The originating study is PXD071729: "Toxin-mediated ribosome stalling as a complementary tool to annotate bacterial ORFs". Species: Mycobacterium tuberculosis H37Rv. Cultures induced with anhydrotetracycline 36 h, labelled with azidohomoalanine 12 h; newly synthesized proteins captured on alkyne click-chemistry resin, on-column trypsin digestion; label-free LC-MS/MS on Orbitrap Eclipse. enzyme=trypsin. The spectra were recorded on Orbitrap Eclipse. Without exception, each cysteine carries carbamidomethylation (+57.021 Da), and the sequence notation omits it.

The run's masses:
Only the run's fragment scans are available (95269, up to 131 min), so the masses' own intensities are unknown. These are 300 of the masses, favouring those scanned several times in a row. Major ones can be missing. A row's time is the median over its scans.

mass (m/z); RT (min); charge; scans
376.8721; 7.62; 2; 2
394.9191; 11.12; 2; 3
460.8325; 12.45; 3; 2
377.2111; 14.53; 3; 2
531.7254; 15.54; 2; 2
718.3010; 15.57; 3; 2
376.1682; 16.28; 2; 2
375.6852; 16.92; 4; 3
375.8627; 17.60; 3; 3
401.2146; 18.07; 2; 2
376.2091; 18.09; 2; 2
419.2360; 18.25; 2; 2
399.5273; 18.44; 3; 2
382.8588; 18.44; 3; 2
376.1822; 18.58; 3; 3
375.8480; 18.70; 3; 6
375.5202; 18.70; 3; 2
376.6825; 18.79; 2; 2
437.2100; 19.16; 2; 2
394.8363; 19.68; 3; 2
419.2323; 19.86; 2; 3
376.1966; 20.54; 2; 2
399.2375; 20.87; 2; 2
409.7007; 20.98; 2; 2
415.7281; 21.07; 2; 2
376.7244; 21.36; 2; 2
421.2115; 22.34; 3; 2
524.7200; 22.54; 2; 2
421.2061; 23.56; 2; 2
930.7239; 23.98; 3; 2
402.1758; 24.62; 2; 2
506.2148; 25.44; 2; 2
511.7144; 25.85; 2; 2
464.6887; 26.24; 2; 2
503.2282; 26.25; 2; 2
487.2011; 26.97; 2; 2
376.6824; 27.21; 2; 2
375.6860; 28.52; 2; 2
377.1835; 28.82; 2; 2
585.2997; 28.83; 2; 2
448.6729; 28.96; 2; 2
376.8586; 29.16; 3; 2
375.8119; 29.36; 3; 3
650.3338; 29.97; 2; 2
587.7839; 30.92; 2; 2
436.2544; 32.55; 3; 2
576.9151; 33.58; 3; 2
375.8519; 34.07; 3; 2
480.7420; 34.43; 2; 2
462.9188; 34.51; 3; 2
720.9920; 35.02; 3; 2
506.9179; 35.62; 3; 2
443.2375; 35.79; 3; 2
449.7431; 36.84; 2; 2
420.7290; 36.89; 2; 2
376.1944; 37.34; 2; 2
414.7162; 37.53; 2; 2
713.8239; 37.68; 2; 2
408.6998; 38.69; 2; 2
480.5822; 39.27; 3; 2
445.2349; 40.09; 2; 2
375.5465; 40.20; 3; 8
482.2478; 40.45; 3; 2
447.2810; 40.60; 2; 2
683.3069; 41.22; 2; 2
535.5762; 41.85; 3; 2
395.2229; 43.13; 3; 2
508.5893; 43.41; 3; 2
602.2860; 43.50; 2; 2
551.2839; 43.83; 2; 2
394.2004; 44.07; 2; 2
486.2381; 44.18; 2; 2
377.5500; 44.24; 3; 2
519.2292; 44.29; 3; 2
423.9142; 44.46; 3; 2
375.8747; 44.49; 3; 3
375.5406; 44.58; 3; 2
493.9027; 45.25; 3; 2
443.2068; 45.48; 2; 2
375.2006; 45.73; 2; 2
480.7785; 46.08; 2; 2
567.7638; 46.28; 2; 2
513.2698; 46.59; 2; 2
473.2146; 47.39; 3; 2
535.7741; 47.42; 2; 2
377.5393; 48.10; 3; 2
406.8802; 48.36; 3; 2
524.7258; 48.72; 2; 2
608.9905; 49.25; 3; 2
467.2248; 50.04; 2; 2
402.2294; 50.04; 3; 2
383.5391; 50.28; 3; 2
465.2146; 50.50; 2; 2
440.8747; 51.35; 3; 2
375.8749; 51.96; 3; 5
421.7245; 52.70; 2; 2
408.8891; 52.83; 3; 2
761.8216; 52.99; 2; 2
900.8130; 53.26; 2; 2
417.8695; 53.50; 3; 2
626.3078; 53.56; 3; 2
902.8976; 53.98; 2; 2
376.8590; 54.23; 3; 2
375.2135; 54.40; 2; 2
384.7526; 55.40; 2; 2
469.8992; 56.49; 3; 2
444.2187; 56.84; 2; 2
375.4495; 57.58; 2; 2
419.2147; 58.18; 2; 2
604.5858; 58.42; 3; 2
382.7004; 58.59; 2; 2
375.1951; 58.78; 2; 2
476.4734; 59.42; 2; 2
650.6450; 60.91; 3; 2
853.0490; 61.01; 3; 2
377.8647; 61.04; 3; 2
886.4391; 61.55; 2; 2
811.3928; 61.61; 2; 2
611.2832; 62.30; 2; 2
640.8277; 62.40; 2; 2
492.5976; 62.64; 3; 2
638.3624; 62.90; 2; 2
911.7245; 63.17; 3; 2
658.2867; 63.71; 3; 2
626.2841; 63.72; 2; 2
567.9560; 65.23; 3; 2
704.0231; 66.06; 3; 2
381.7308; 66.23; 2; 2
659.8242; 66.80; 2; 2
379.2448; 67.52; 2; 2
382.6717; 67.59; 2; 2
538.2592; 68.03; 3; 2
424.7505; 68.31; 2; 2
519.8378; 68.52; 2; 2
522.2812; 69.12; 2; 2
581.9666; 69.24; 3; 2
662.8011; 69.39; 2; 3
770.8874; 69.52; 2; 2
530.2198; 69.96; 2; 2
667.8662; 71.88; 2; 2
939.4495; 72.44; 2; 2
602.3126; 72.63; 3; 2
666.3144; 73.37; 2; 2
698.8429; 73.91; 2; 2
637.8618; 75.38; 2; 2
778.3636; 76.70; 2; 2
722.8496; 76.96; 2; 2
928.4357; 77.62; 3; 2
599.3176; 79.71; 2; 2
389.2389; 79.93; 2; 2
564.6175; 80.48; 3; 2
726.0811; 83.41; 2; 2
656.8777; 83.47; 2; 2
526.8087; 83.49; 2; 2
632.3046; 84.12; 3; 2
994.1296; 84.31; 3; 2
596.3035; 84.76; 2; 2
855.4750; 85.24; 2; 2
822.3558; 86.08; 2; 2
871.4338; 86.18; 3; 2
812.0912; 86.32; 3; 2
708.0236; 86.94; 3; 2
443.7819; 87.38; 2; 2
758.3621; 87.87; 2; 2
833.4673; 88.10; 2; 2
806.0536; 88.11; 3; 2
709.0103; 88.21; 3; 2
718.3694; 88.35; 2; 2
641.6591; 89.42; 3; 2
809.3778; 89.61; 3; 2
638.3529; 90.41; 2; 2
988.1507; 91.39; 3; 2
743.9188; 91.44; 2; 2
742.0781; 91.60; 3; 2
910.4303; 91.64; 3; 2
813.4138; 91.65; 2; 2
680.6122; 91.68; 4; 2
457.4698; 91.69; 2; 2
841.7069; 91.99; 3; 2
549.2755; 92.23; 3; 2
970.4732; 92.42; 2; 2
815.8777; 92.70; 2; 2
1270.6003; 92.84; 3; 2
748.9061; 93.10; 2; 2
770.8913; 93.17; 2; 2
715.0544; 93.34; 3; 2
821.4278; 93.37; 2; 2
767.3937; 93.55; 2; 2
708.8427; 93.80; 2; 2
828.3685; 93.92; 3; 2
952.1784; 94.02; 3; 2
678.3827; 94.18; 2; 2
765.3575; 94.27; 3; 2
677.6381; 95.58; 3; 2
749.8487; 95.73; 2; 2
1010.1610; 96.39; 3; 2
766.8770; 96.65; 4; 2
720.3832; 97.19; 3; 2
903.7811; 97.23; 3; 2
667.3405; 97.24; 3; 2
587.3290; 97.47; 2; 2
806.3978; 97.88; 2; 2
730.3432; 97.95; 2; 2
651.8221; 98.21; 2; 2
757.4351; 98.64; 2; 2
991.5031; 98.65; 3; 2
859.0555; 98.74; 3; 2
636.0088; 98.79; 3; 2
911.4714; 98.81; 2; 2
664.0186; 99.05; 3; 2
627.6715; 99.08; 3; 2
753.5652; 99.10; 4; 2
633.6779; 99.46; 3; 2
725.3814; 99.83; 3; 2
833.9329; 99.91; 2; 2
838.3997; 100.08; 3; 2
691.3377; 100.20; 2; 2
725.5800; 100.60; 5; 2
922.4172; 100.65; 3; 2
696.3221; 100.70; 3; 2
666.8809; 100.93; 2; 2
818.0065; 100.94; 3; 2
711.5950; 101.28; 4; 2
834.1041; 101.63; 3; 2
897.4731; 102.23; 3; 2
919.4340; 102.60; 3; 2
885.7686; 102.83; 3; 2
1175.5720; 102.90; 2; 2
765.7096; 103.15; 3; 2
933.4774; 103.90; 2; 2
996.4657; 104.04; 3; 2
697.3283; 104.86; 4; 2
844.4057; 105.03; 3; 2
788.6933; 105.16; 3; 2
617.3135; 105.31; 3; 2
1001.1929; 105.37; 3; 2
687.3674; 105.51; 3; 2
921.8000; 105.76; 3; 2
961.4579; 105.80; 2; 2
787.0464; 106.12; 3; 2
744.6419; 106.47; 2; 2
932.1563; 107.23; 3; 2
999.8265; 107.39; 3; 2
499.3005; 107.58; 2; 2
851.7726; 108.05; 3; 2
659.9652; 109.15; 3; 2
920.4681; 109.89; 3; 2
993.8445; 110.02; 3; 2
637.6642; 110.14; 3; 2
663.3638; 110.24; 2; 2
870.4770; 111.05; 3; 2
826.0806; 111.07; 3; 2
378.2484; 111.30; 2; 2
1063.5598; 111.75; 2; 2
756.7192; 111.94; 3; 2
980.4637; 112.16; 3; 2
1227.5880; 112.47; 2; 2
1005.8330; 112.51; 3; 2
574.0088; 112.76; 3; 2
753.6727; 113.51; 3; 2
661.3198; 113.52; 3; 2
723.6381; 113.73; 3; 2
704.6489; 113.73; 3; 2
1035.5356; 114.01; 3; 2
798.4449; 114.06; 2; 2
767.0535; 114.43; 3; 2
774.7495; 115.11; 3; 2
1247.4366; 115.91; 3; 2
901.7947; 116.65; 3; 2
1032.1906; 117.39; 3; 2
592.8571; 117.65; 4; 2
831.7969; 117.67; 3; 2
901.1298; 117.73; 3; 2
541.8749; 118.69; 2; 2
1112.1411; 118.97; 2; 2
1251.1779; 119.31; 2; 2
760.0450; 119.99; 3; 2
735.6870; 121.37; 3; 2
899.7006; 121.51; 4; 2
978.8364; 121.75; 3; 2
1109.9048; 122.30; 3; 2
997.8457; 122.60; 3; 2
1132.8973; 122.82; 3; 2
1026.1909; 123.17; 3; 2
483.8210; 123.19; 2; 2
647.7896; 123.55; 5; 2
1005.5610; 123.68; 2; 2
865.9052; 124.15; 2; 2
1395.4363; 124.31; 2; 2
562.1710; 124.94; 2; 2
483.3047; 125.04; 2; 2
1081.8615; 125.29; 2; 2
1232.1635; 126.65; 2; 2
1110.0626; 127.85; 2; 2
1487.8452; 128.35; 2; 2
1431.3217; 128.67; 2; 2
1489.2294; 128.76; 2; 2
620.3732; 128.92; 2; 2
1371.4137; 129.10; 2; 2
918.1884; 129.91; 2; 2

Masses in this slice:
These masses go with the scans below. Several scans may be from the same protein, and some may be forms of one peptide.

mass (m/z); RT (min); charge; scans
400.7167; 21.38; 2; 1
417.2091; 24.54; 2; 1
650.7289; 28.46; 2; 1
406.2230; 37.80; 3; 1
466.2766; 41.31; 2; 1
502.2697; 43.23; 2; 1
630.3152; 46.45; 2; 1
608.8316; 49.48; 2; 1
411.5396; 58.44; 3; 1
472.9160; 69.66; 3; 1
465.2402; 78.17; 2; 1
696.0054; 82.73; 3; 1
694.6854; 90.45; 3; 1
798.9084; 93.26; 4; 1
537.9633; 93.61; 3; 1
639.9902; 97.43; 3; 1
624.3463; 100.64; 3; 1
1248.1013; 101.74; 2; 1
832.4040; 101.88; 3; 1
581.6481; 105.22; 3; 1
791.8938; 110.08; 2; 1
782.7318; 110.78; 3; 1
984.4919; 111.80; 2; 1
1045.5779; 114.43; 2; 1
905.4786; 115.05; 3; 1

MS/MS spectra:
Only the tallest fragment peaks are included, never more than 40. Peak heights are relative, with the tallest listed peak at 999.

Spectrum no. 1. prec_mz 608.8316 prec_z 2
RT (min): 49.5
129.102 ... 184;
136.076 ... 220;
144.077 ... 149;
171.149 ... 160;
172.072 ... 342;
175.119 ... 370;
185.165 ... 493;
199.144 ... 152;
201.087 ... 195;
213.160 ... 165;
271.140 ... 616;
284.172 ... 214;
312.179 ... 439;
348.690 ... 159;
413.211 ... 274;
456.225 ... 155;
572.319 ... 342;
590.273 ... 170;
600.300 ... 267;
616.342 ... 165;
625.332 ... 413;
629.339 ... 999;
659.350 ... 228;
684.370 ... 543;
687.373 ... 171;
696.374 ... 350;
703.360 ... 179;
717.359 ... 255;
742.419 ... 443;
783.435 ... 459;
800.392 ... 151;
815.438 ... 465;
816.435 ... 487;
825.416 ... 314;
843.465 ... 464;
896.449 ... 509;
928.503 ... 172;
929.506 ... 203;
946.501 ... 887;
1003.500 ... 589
Explained peaks:
175.119: y1+
572.319: y5+
629.339: y6+
742.419: y7+
843.465: y8+
1003.500: y9+
213.160: b2+
456.225: b4-H2O+
185.165: a2+
Assignment: IVCTLGPATQR picked at isotope +1, good / GRGYVPAVQNR, speculative
Source protein: Pyruvate kinase (pyk, P9WKE5)

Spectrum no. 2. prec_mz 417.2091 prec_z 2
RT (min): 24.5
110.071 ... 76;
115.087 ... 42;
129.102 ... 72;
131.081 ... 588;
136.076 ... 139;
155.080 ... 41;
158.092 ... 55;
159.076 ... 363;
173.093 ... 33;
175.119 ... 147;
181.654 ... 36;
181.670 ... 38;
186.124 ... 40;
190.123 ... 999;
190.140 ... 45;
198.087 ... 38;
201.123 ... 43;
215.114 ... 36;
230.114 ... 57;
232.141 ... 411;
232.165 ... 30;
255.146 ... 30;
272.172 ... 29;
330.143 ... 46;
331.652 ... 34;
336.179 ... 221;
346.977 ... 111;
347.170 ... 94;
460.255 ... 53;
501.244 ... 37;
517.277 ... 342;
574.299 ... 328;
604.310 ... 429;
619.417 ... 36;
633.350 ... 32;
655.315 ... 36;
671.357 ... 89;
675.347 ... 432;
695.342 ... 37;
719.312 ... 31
Explained peaks:
175.119: y1+
232.141: y2+
347.170: y3+
460.255: y4+
517.277: y5+
604.310: y6+
675.347: y7+
159.076: b2+
230.114: b3+
158.092: y1-NH3+
215.114: y2-NH3+
330.143: y3-NH3+
131.081: a2+
Assignment: SAASGLDGR, firm
Source protein: Conserved protein (Rv2172c, O53506)

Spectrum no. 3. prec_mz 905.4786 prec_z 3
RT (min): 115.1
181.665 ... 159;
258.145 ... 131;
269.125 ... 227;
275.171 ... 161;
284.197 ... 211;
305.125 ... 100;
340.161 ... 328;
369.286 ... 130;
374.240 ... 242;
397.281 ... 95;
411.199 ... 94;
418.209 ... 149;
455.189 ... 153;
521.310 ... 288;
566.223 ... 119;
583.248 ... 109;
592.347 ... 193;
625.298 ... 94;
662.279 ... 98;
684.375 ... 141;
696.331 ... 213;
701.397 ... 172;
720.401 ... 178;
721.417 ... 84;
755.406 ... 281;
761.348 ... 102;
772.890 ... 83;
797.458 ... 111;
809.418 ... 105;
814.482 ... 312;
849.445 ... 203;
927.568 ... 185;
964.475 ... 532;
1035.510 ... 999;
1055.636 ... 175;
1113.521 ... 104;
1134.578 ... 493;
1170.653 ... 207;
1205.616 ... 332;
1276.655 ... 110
Explained peaks:
275.171: y2+
374.240: y3+
521.310: y4+
592.347: y5+
720.401: y6+
849.445: y7+
964.475: y8+
1035.510: y9+
1134.578: y10+
1205.616: y11+
1276.655: y12+
772.890: y15++
284.197: b3+
397.281: b4+
701.397: b6+
814.482: b7+
927.568: b8+
1170.653: b10+
258.145: y2-NH3+
684.375: b6-NH3+
797.458: b7-NH3+
369.286: a4+
269.125: int PGN
305.125: int NW[+3.9949]
340.161: int PGNA
411.199: int PGNAA
418.209: int INW[+3.9949]
Assignment: IGLINW[+3.9949]LIQDPGNAAVADEQAFVQK, good
Source protein: Conserved protein (Rv2172c, O53506)

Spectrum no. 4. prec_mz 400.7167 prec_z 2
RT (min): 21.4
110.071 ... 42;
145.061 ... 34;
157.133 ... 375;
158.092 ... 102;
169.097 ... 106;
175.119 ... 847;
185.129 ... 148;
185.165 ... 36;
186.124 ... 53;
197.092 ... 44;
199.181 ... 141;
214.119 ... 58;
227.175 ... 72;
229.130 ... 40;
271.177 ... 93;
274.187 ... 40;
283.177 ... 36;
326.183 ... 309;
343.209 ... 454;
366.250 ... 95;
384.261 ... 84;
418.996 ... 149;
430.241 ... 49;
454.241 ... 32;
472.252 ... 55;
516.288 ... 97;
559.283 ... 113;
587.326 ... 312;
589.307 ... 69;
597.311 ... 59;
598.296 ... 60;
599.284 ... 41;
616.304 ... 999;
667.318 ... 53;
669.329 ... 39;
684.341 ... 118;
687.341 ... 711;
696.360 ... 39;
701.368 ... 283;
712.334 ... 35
Explained peaks:
175.119: y1+
343.209: y3+
472.252: y4+
559.283: y5+
616.304: y6+
687.341: y7+
185.129: b2+
158.092: y1-NH3+
229.130: y2-NH3+
326.183: y3-NH3+
454.241: y4-H2O+
598.296: y6-H2O+
599.284: y6-NH3+
669.329: y7-H2O+
157.133: a2+
145.061: int GS
169.097: int PA
Assignment: LAGSEPAR, firm
Source protein: Conserved protein (Rv2172c, O53506)

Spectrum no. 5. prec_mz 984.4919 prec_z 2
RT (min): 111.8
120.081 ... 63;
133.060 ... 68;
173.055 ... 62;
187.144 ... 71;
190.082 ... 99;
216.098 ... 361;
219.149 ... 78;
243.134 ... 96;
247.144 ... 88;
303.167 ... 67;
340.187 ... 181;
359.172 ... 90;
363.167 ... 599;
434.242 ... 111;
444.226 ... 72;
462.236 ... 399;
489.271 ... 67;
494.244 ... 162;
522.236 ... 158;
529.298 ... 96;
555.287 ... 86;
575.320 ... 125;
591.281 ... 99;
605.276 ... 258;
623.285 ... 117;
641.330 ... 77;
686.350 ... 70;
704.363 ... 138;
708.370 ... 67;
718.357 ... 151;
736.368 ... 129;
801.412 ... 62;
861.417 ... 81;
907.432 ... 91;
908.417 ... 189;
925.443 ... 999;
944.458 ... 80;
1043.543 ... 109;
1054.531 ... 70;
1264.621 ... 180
Explained peaks:
133.060: y1+
190.082: y2+
303.167: y3+
925.443: y9+
1264.621: y12+
216.098: b2+
363.167: b3+
462.236: b4+
575.320: b5+
704.363: b6+
801.412: b7+
1043.543: b9+
173.055: y2-NH3+
907.432: y9-H2O+
908.417: y9-NH3+
444.226: b4-H2O+
686.350: b6-H2O+
434.242: a4+
219.149: int FV-CO
243.134: int IE
247.144: int FV
340.187: int IEP
359.172: int PGFG
489.271: int FVIE
522.236: int PGFGY
623.285: int PGFGYT
641.330: int PLEPGF
120.081: F immonium
Assignment: SQFVIEPLEPGFGYTLGN, firm
Source protein: DNA-directed RNA polymerase subunit alpha (rpoA, P9WGZ1)

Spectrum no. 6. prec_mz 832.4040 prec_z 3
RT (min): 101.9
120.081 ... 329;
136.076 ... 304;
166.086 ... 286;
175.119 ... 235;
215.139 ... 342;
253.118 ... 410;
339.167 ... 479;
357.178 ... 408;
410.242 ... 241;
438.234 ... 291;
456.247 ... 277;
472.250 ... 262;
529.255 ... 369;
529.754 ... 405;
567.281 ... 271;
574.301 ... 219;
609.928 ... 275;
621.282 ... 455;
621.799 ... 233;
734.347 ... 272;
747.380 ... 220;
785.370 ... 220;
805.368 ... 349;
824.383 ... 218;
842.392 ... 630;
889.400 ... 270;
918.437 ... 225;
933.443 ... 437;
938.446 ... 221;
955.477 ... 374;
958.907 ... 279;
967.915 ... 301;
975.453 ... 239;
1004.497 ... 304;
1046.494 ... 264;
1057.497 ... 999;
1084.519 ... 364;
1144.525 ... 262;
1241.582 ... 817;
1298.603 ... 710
Explained peaks:
166.086: y1+
253.118: y2+
574.301: y5+
889.400: y8+
1057.497: y10+
529.255: y10++
1144.525: y11+
1241.582: y12+
1298.603: y13+
357.178: b3+
456.247: b4+
785.370: b7+
842.392: b8+
955.477: b9+
1084.519: b10+
339.167: b3-H2O+
438.234: b4-H2O+
567.281: b5-H2O+
824.383: b8-H2O+
938.446: b9-NH3+
215.139: a2+
120.081: F immonium
529.754: y10++ isotope
Assignment: ELNVEAEGIEIGPSPAEADHIASF, firm
Source protein: DNA-directed RNA polymerase subunit alpha (rpoA, P9WGZ1)

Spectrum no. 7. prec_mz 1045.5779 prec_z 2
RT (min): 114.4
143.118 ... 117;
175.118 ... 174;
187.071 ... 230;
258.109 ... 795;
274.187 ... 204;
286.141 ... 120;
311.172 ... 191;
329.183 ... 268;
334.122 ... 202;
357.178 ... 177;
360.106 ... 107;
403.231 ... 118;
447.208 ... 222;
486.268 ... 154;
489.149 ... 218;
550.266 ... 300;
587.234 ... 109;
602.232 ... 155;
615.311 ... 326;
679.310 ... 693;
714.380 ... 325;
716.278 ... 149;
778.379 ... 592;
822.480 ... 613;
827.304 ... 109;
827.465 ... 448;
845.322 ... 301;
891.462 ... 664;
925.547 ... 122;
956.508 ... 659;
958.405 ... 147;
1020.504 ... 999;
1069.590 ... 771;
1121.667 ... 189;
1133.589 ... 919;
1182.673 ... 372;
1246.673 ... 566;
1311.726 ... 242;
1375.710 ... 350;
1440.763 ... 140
Explained peaks:
175.118: y1+
925.547: y8+
1121.667: y10+
822.480: y15++
334.122: b2+
447.208: b3+
Assignment: M[+15.9949]WLPPLTNPVPLNELIAR, good
Source protein: ESX-1 secretion system protein EccCb1 (eccCb1, P9WNB1)
Apparently also in the isolation window: ADAVDDEELLELVEM[+15.9949]EVR/2 at m/z 1045.99, with b2+ 187.071, b3+ 258.109, y2+ 274.187, b4+ 357.178, y3+ 403.231, y4+ 550.266, b6+ 587.234, y5+ 679.310, b7+ 716.278, y6+ 778.379, b8+ 845.322, y7+ 891.462, b9+ 958.405, y8+ 1020.504, y9+ 1133.589, y10+ 1246.673, y11+ 1375.710

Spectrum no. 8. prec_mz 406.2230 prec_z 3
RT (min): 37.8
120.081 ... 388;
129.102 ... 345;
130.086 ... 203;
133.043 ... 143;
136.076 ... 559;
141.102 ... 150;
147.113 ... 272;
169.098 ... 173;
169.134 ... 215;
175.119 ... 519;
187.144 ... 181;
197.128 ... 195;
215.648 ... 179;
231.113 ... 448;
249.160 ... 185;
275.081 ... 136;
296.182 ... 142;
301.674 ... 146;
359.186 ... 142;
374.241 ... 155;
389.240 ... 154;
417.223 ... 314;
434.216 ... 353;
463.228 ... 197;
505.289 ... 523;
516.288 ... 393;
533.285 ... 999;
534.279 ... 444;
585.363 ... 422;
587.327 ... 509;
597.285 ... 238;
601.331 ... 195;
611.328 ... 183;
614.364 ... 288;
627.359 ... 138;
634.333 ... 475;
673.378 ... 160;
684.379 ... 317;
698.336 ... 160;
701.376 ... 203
Explained peaks:
175.119: y1+
417.223: y3+
516.288: y4+
587.327: y5+
684.379: y6+
434.216: b4+
533.285: b5+
701.376: b7+
505.289: a5+
673.378: a7+
136.076: Y immonium
Assignment: GRGYVPAVQNR, firm
Source protein: DNA-directed RNA polymerase subunit alpha (rpoA, P9WGZ1)

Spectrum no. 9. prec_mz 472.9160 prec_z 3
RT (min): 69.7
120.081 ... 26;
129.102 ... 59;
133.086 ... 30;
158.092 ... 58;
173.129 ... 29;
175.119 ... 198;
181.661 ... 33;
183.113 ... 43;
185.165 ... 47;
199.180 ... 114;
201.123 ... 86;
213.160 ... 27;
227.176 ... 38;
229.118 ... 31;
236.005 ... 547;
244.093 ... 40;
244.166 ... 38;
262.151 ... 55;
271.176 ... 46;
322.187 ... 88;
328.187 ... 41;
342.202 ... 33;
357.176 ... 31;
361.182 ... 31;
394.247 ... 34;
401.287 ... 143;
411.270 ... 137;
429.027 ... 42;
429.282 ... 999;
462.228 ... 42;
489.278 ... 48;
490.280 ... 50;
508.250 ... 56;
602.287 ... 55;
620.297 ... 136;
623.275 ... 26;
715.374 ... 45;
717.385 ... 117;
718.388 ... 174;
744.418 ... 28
Explained peaks:
175.119: y1+
262.151: y2+
462.228: y4+
620.297: y6+
229.118: b2+
328.187: b3+
158.092: y1-NH3+
602.287: y6-H2O+
715.374: y7-H2O+
201.123: a2+
Assignment: EVVLDQLGTAESR, firm
Source protein: ESX-1 secretion system protein EccCb1 (eccCb1, P9WNB1)

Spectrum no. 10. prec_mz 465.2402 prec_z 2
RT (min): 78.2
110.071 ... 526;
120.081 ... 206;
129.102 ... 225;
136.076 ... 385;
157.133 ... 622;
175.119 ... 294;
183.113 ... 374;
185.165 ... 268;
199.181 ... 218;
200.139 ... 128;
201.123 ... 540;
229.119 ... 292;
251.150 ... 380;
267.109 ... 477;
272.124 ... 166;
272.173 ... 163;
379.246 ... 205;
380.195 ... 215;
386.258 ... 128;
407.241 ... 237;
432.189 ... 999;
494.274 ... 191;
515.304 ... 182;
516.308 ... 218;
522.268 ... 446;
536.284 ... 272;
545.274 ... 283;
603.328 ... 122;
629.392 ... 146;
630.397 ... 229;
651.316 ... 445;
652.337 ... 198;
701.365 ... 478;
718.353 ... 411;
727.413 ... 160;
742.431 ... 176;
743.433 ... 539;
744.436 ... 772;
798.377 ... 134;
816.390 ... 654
Explained peaks:
432.189: y3+
545.274: y4+
701.365: y6+
816.390: y7+
229.119: b2+
798.377: y7-H2O+
201.123: a2+
272.124: int DGV
380.195: int LHE
407.241: int GVLH
110.071: H immonium
120.081: F immonium
Assignment: IDGVLHEF, good
Source protein: DNA-directed RNA polymerase subunit alpha (rpoA, P9WGZ1)

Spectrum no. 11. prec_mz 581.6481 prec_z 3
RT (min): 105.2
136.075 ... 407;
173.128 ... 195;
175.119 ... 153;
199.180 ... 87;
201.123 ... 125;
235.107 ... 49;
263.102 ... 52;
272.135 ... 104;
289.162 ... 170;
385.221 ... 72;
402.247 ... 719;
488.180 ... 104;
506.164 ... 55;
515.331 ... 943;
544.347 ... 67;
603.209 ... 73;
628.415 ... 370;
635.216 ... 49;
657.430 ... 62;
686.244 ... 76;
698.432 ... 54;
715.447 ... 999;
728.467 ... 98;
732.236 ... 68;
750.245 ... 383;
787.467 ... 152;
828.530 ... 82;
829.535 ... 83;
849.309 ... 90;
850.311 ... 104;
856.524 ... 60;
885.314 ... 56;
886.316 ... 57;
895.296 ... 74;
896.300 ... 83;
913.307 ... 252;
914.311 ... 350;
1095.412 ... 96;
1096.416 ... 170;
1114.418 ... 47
Explained peaks:
544.347: y5+
657.430: y6+
728.467: y7+
856.524: y8+
Assignment: NSASLDEAVQALAVNLK, good
Source protein: ESX-1 secretion system protein EccCb1 (eccCb1, P9WNB1)
Apparently also in the isolation window: M[+15.9949]PCTEDYLSLILNR/3 at m/z 580.95, with y1+ 175.119, y2+ 289.162, y3+ 402.247, y4+ 515.331, y5+ 628.415, b5+ 635.216, y6+ 715.447, b6+ 750.245, y7+ 828.530, b7+ 913.307

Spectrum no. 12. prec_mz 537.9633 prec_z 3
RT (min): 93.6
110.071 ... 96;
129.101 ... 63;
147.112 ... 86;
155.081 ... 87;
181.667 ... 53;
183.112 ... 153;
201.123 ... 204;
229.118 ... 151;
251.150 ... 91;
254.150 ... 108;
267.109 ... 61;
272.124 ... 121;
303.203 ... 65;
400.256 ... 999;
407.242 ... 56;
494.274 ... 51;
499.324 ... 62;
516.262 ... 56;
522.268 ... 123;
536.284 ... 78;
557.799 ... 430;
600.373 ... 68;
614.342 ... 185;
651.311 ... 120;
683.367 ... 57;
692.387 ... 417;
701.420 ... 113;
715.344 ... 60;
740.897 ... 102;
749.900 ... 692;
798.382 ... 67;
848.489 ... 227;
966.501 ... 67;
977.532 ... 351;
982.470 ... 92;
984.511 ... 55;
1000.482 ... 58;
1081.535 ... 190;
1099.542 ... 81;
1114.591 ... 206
Explained peaks:
147.112: y1+
303.203: y3+
400.256: y4+
499.324: y5+
600.373: y6+
701.420: y7+
848.489: y8+
977.532: y9+
1114.591: y10+
557.799: y10++
614.342: y11++
692.387: y13++
749.900: y14++
229.118: b2+
129.101: y1-H2O+
740.897: y14-H2O++
201.123: a2+
155.081: int PG
251.150: int LH
254.150: int VPG
267.109: int HE
272.124: int DGV
407.242: int GVLH
110.071: H immonium
Assignment: IDGVLHEFTTVPGVK, firm
Source protein: DNA-directed RNA polymerase subunit alpha (rpoA, P9WGZ1)

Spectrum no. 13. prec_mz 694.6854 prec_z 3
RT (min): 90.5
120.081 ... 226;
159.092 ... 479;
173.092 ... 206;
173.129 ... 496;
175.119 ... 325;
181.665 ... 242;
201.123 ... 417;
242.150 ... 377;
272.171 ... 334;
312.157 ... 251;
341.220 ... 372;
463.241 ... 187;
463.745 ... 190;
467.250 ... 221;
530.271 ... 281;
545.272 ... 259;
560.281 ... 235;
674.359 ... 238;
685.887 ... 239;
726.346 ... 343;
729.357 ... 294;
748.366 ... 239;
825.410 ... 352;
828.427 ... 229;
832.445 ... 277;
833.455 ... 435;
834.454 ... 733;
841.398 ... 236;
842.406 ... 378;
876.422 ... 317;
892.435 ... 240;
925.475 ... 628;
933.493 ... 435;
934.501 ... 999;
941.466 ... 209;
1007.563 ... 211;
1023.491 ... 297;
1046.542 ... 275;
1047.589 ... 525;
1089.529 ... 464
Explained peaks:
1007.563: y8+
842.406: y14++
941.466: y16++
201.123: b2+
173.129: a2+
Assignment: SLVVSSEEDEPVTMYLRK, tentative
Source protein: DNA-directed RNA polymerase subunit alpha (rpoA, P9WGZ1), if the peptide is right

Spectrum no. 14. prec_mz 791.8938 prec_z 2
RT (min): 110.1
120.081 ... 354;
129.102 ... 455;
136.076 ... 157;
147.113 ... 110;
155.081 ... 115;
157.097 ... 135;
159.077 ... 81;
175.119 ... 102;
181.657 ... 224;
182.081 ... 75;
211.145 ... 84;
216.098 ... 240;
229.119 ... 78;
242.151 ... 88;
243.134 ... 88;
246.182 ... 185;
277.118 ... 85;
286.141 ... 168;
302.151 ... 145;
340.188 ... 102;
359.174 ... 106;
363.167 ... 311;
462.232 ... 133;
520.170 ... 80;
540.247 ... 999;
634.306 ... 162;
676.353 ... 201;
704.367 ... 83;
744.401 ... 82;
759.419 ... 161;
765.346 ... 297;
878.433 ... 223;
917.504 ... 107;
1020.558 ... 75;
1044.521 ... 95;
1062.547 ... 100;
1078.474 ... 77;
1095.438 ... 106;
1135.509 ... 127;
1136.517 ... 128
Against scan 5, this peptide measures about 385.20 Da lighter. The peaks in common include that scan's b2+, b3+, b4+ and b6+. Moved by the same mass: that scan's y9+ to 540.247 (y5+ here).
Explained peaks:
182.081: y1+
540.247: y5+
216.098: b2+
363.167: b3+
462.232: b4+
704.367: b6+
302.151: int PGF
340.188: int IEP
359.174: int PGFG
120.081: F immonium
136.076: Y immonium
Assignment: SQFVIEPLEPGFGY, fair
Source protein: DNA-directed RNA polymerase subunit alpha (rpoA, P9WGZ1), if the peptide is right

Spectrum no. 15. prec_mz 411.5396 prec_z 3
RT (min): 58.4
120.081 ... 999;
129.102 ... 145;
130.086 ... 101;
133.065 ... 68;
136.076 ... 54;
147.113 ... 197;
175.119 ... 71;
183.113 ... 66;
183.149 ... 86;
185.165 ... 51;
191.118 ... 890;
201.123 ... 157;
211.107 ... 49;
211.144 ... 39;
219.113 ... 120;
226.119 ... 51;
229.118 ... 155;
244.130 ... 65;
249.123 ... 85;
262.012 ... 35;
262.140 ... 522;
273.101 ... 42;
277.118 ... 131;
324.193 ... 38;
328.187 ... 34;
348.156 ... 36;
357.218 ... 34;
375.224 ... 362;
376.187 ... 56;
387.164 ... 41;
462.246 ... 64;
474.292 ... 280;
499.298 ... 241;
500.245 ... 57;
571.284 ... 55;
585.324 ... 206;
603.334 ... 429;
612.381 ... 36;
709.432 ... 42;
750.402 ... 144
Explained peaks:
175.119: y1+
462.246: y3+
387.164: b3+
500.245: b4+
571.284: b5+
Assignment: DRDLAAEWTR, good
Source protein: Nucleotidyl transferase AbiEii/AbiGii toxin family protein (Rv0078A, L7N686)
Apparently also in the isolation window: AFEVLDK/2 at m/z 411.22, with y1+ 147.113, b2+ 219.113, y2+ 262.140, b3+ 348.156, y3+ 375.224, y4+ 474.292, y5+ 603.334, y6+ 750.402

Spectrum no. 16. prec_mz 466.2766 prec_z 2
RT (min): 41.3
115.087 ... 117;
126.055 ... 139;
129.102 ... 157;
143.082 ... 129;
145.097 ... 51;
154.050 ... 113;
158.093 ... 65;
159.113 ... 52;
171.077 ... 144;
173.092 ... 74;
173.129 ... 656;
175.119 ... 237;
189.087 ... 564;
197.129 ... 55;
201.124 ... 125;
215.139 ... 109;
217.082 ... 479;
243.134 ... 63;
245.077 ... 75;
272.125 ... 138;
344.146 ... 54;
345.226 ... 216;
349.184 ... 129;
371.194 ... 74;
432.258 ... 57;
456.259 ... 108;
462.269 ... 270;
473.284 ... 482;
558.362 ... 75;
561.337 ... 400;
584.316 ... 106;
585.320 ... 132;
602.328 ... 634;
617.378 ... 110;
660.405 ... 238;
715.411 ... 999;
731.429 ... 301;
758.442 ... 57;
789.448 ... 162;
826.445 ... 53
Explained peaks:
731.429: y6+
201.124: b2+
129.102: y1-H2O+
173.129: a2+
Assignment: SIDEVKIK, tentative
Source protein: DNA-directed RNA polymerase subunit alpha (rpoA, P9WGZ1), if the peptide is right
Apparently also in the isolation window: AAEVVLSSR/2 at m/z 466.26, with b2+ 143.082, y1+ 175.119, b3+ 272.125, y3+ 349.184, b4+ 371.194, y4+ 462.269, y5+ 561.337, y6+ 660.405, y7+ 789.448

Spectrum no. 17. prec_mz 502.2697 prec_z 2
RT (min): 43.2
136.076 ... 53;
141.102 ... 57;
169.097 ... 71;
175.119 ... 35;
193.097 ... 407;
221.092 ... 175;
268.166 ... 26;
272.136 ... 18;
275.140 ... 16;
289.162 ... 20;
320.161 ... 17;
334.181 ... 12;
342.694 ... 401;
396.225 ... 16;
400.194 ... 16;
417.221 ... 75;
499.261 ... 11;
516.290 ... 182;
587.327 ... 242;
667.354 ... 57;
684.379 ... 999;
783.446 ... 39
Compared with scan 8, the neutral mass is about 213.12 Da lighter. Shared peaks include scan 8's y1+, y4+ and y6+. Moved by the same mass: scan 8's b4+ to 221.092 (b2+ here), b5+ to 320.161 (b3+ here).
Explained peaks:
175.119: y1+
289.162: y2+
516.290: y4+
684.379: y6+
342.694: y6++
783.446: y7+
221.092: b2+
320.161: b3+
272.136: y2-NH3+
400.194: y3-NH3+
499.261: y4-NH3+
667.354: y6-NH3+
334.181: y6-NH3++
193.097: a2+
141.102: int PA-CO
169.097: int PA
268.166: int VPA
396.225: int PAVQ
136.076: Y immonium
Assignment: GYVPAVQNR, firm
Source protein: DNA-directed RNA polymerase subunit alpha (rpoA, P9WGZ1)

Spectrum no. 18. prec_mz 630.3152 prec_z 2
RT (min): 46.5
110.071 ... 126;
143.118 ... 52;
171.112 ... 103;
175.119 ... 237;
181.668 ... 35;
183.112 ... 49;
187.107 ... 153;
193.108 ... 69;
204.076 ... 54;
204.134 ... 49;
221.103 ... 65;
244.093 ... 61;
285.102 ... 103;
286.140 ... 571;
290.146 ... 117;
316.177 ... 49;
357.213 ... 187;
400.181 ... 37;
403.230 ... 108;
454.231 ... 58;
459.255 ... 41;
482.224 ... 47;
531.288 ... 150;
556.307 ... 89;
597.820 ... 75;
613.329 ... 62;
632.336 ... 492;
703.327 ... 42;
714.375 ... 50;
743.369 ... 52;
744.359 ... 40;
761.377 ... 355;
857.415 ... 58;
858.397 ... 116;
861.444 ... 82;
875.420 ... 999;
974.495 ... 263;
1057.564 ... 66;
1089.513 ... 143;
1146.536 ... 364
Explained peaks:
175.119: y1+
290.146: y2+
403.230: y3+
531.288: y4+
632.336: y5+
761.377: y6+
875.420: y7+
974.495: y8+
1089.513: y9+
1146.536: y10+
171.112: b2+
286.140: b3+
743.369: y6-H2O+
858.397: y7-NH3+
482.224: b5-NH3+
143.118: a2+
244.093: int NE
Assignment: LGDVNETQIDR, firm
Source protein: ESX-1 secretion system protein EccCb1 (eccCb1, P9WNB1)

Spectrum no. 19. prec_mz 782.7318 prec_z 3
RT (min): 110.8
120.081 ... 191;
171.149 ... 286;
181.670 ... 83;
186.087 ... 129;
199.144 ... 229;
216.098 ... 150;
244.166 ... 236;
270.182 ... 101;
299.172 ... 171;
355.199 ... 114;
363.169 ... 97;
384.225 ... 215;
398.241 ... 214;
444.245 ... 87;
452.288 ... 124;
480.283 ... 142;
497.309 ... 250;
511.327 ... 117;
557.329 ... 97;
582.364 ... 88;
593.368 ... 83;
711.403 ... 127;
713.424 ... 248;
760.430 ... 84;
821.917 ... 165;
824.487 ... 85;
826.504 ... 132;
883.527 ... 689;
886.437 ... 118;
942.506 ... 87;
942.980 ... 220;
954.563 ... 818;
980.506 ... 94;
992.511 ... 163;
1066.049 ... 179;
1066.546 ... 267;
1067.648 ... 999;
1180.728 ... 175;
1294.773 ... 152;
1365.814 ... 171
Explained peaks:
760.430: y7+
821.917: y15++
886.437: y16++
942.980: y17++
992.511: y18++
1066.049: y19++
216.098: b2+
363.169: b3+
120.081: F immonium
1066.546: y19++ isotope
Assignment: SQFVIEPLEPGFGYTLGNSLR + a sodium ion in place of a proton (+21.982 Da) (site open), tentative
Source protein: DNA-directed RNA polymerase subunit alpha (rpoA, P9WGZ1), if the peptide is right

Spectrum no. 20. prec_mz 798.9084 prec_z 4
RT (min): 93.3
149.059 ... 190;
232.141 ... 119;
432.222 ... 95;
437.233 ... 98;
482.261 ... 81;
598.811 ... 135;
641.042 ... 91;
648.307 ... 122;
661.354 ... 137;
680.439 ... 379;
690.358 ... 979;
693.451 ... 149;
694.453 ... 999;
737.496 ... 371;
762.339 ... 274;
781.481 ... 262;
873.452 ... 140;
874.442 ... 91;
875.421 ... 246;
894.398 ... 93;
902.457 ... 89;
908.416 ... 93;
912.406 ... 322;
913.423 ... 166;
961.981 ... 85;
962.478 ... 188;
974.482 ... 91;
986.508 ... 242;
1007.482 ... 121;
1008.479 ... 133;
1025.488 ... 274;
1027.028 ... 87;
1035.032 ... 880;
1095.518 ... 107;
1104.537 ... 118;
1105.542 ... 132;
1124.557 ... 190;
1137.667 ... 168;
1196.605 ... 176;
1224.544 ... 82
Explained peaks:
661.354: y6+
1196.605: y11+
598.811: y11++
902.457: y17++
986.508: y19++
1035.032: y20++
690.358: y20+++
912.406: b10+
1025.488: b11+
1124.557: b12+
894.398: b10-H2O+
1007.482: b11-H2O+
1008.479: b11-H2O+ isotope
Assignment: QGPGEVTAGDIVPPAGVTVHNPGMHIATLNDK, tentative
Source protein: DNA-directed RNA polymerase subunit alpha (rpoA, P9WGZ1), if the peptide is right

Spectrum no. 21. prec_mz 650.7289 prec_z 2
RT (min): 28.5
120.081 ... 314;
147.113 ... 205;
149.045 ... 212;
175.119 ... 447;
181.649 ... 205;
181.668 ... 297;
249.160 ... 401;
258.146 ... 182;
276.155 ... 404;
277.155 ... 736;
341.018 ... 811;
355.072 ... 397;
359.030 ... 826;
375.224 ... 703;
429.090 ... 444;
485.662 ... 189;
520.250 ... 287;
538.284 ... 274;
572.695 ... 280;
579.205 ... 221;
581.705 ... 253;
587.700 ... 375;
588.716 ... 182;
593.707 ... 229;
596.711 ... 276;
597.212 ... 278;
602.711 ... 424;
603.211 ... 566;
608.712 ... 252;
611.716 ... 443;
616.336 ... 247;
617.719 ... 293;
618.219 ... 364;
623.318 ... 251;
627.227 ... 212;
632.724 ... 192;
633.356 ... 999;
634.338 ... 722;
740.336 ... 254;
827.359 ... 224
Explained peaks: -
Assignment: unassigned

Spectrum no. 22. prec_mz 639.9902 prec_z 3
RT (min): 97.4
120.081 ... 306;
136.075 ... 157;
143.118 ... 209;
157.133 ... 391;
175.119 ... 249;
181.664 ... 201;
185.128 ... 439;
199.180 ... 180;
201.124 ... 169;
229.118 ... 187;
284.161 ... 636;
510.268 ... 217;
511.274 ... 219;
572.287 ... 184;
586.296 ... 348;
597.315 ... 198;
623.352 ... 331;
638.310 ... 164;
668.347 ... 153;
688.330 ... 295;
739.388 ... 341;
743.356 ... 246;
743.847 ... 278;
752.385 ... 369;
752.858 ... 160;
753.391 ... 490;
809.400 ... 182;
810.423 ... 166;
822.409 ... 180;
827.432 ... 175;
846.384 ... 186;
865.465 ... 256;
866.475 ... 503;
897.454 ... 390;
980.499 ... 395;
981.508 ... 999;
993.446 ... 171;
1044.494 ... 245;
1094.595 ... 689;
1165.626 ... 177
Explained peaks:
175.119: y1+
597.315: y5+
668.347: y6+
739.388: y7+
810.423: y8+
897.454: y9+
1044.494: y10+
572.287: y11++
688.330: y13++
980.499: y10-CH4SO+
743.356: y14-H2O++
743.847: y14-NH3++
284.161: b3-H2O+
Assignment: STLLQTMVM[+15.9949]SAAATHSPR, firm
Source protein: ESX-1 secretion system protein EccCb1 (eccCb1, P9WNB1)

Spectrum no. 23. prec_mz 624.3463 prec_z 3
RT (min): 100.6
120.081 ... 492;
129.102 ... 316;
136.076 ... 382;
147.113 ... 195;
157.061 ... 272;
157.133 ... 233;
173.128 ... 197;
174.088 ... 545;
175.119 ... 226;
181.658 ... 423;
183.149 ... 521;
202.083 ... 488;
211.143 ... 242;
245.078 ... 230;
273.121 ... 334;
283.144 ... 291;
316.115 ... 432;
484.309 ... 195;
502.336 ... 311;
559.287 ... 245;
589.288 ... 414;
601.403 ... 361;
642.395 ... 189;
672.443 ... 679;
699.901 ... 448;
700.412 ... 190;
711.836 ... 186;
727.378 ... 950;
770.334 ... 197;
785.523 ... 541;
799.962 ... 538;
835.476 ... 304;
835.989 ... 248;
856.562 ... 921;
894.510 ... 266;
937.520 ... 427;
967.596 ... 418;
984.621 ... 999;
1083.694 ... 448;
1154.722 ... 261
Compared with scan 11, this peptide measures about 128.09 Da heavier. Moved by the same mass: that scan's y5+ to 672.443 (y6+ here), y6+ to 785.523 (y7+ here), y7+ to 856.562 (y8+ here), y8+ to 984.621 (y9+ here).
Explained peaks:
147.113: y1+
502.336: y4+
601.403: y5+
672.443: y6+
785.523: y7+
856.562: y8+
984.621: y9+
1083.694: y10+
1154.722: y11+
642.395: y12++
699.901: y13++
799.962: y15++
835.476: y16++
202.083: b2+
273.121: b3+
129.102: y1-H2O+
967.596: y9-NH3+
770.334: b8-H2O+
174.088: a2+
245.078: int DE
316.115: int DEA
Assignment: NSASLDEAVQALAVNLKK, firm
Source protein: ESX-1 secretion system protein EccCb1 (eccCb1, P9WNB1)

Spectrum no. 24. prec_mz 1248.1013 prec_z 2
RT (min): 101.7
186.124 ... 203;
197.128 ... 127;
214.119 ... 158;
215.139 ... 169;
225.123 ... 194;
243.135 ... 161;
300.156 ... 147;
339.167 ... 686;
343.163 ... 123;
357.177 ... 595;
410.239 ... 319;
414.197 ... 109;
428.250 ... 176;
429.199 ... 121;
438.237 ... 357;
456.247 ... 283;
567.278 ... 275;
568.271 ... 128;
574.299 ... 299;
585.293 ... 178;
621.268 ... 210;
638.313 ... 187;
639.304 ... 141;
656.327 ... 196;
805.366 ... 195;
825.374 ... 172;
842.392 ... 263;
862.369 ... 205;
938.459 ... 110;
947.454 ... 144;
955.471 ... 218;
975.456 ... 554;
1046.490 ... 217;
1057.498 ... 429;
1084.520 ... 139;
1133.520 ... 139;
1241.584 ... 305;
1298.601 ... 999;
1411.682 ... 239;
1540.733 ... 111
Same neutral mass as scan 6, at another charge and at about the same time. Shared peaks include scan 6's b4+, b8+, b9+, b10+, y5+, y10+, y12+ and y13+.
Explained peaks:
574.299: y5+
1057.498: y10+
1241.584: y12+
1298.601: y13+
1411.682: y14+
1540.733: y15+
243.135: b2+
357.177: b3+
456.247: b4+
585.293: b5+
656.327: b6+
842.392: b8+
955.471: b9+
1084.520: b10+
225.123: b2-H2O+
339.167: b3-H2O+
438.237: b4-H2O+
567.278: b5-H2O+
638.313: b6-H2O+
639.304: b6-NH3+
215.139: a2+
428.250: a4+
186.124: int NV-CO
214.119: int NV
300.156: int VEA
343.163: int NVE
414.197: int NVEA
429.199: int VEAE
621.268: int PAEADH
Assignment: ELNVEAEGIEIGPSPAEADHIASF, firm
Source protein: DNA-directed RNA polymerase subunit alpha (rpoA, P9WGZ1)

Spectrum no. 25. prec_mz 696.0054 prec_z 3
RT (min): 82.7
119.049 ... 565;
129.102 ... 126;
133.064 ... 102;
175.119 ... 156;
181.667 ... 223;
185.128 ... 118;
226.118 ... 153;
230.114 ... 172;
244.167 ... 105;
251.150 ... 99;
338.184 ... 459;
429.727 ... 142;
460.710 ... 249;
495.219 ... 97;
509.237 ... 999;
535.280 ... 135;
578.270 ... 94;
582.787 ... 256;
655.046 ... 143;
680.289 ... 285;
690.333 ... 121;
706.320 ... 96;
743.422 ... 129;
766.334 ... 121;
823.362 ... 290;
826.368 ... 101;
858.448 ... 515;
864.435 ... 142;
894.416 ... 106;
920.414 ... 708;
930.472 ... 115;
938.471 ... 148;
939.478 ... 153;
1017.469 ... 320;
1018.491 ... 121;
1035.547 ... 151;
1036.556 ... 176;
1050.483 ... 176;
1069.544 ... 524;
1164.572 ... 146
Explained peaks:
175.119: y1+
338.184: y2+
766.334: y6+
823.362: y7+
920.414: y8+
460.710: y8++
1017.469: y9+
509.237: y9++
251.150: b2+
743.422: b6+
858.448: b7+
429.727: b7++
1069.544: b9+
535.280: b9++
690.333: parent-NH3+++
495.219: int HELD
Assignment: IHLHELDPNPPGPESDYR, firm
Source protein: ESX-1 secretion system protein EccCb1 (eccCb1, P9WNB1)

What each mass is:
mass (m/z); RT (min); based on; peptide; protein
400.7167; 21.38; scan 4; LAGSEPAR; Conserved protein (O53506)
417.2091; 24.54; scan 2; SAASGLDGR; Conserved protein (O53506)
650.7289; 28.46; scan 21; unassigned; -
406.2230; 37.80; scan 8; GRGYVPAVQNR; rpoA
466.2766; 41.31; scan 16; SIDEVKIK (uncertain); rpoA, if the peptide is right
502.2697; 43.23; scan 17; GYVPAVQNR; rpoA
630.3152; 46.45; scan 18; LGDVNETQIDR; eccCb1
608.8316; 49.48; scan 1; IVCTLGPATQR picked at isotope +1; pyk
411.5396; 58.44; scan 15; DRDLAAEWTR; Nucleotidyl transferase AbiEii/AbiGii toxin family protein (L7N686)
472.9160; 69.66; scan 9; EVVLDQLGTAESR; eccCb1
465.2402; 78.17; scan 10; IDGVLHEF; rpoA
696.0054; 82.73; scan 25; IHLHELDPNPPGPESDYR; eccCb1
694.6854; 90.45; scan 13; SLVVSSEEDEPVTMYLRK (uncertain); rpoA, if the peptide is right
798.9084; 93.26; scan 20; QGPGEVTAGDIVPPAGVTVHNPGMHIATLNDK (uncertain); rpoA, if the peptide is right
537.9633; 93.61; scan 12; IDGVLHEFTTVPGVK; rpoA
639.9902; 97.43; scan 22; STLLQTMVM[+15.9949]SAAATHSPR; eccCb1
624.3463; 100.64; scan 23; NSASLDEAVQALAVNLKK; eccCb1
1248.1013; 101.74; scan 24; ELNVEAEGIEIGPSPAEADHIASF; rpoA
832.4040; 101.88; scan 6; ELNVEAEGIEIGPSPAEADHIASF; rpoA
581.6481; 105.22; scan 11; NSASLDEAVQALAVNLK; eccCb1
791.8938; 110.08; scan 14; SQFVIEPLEPGFGY (uncertain); rpoA, if the peptide is right
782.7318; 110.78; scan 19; SQFVIEPLEPGFGYTLGNSLR with a sodium ion in place of a proton (+21.982 Da); the site is not settled (only a guess); rpoA, if the peptide is right
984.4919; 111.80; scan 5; SQFVIEPLEPGFGYTLGN; rpoA
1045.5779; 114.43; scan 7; M[+15.9949]WLPPLTNPVPLNELIAR; eccCb1
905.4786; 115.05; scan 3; IGLINW[+3.9949]LIQDPGNAAVADEQAFVQK; Conserved protein (O53506)

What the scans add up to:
- Scans 2, 3 and 4: 3 peptides of Conserved protein (Rv2172c, O53506). These scans cover residues 33-41 and 212-244 of its 301 residues.
- Scans 5, 6, 8, 10, 12, 17 and 24: 6 peptides of DNA-directed RNA polymerase subunit alpha (rpoA, P9WGZ1). These scans cover residues 19-36, 56-70, 143-153 and 224-247 of its 347 residues. Scans 13, 14, 16, 19 and 20 may belong here too.
- Scans 7, 9, 11, 18, 22, 23 and 25: 7 peptides of ESX-1 secretion system protein EccCb1 (eccCb1, P9WNB1). These scans cover residues 12-24, 28-45, 91-108, 252-262, 328-345 and 431-448 of its 591 residues.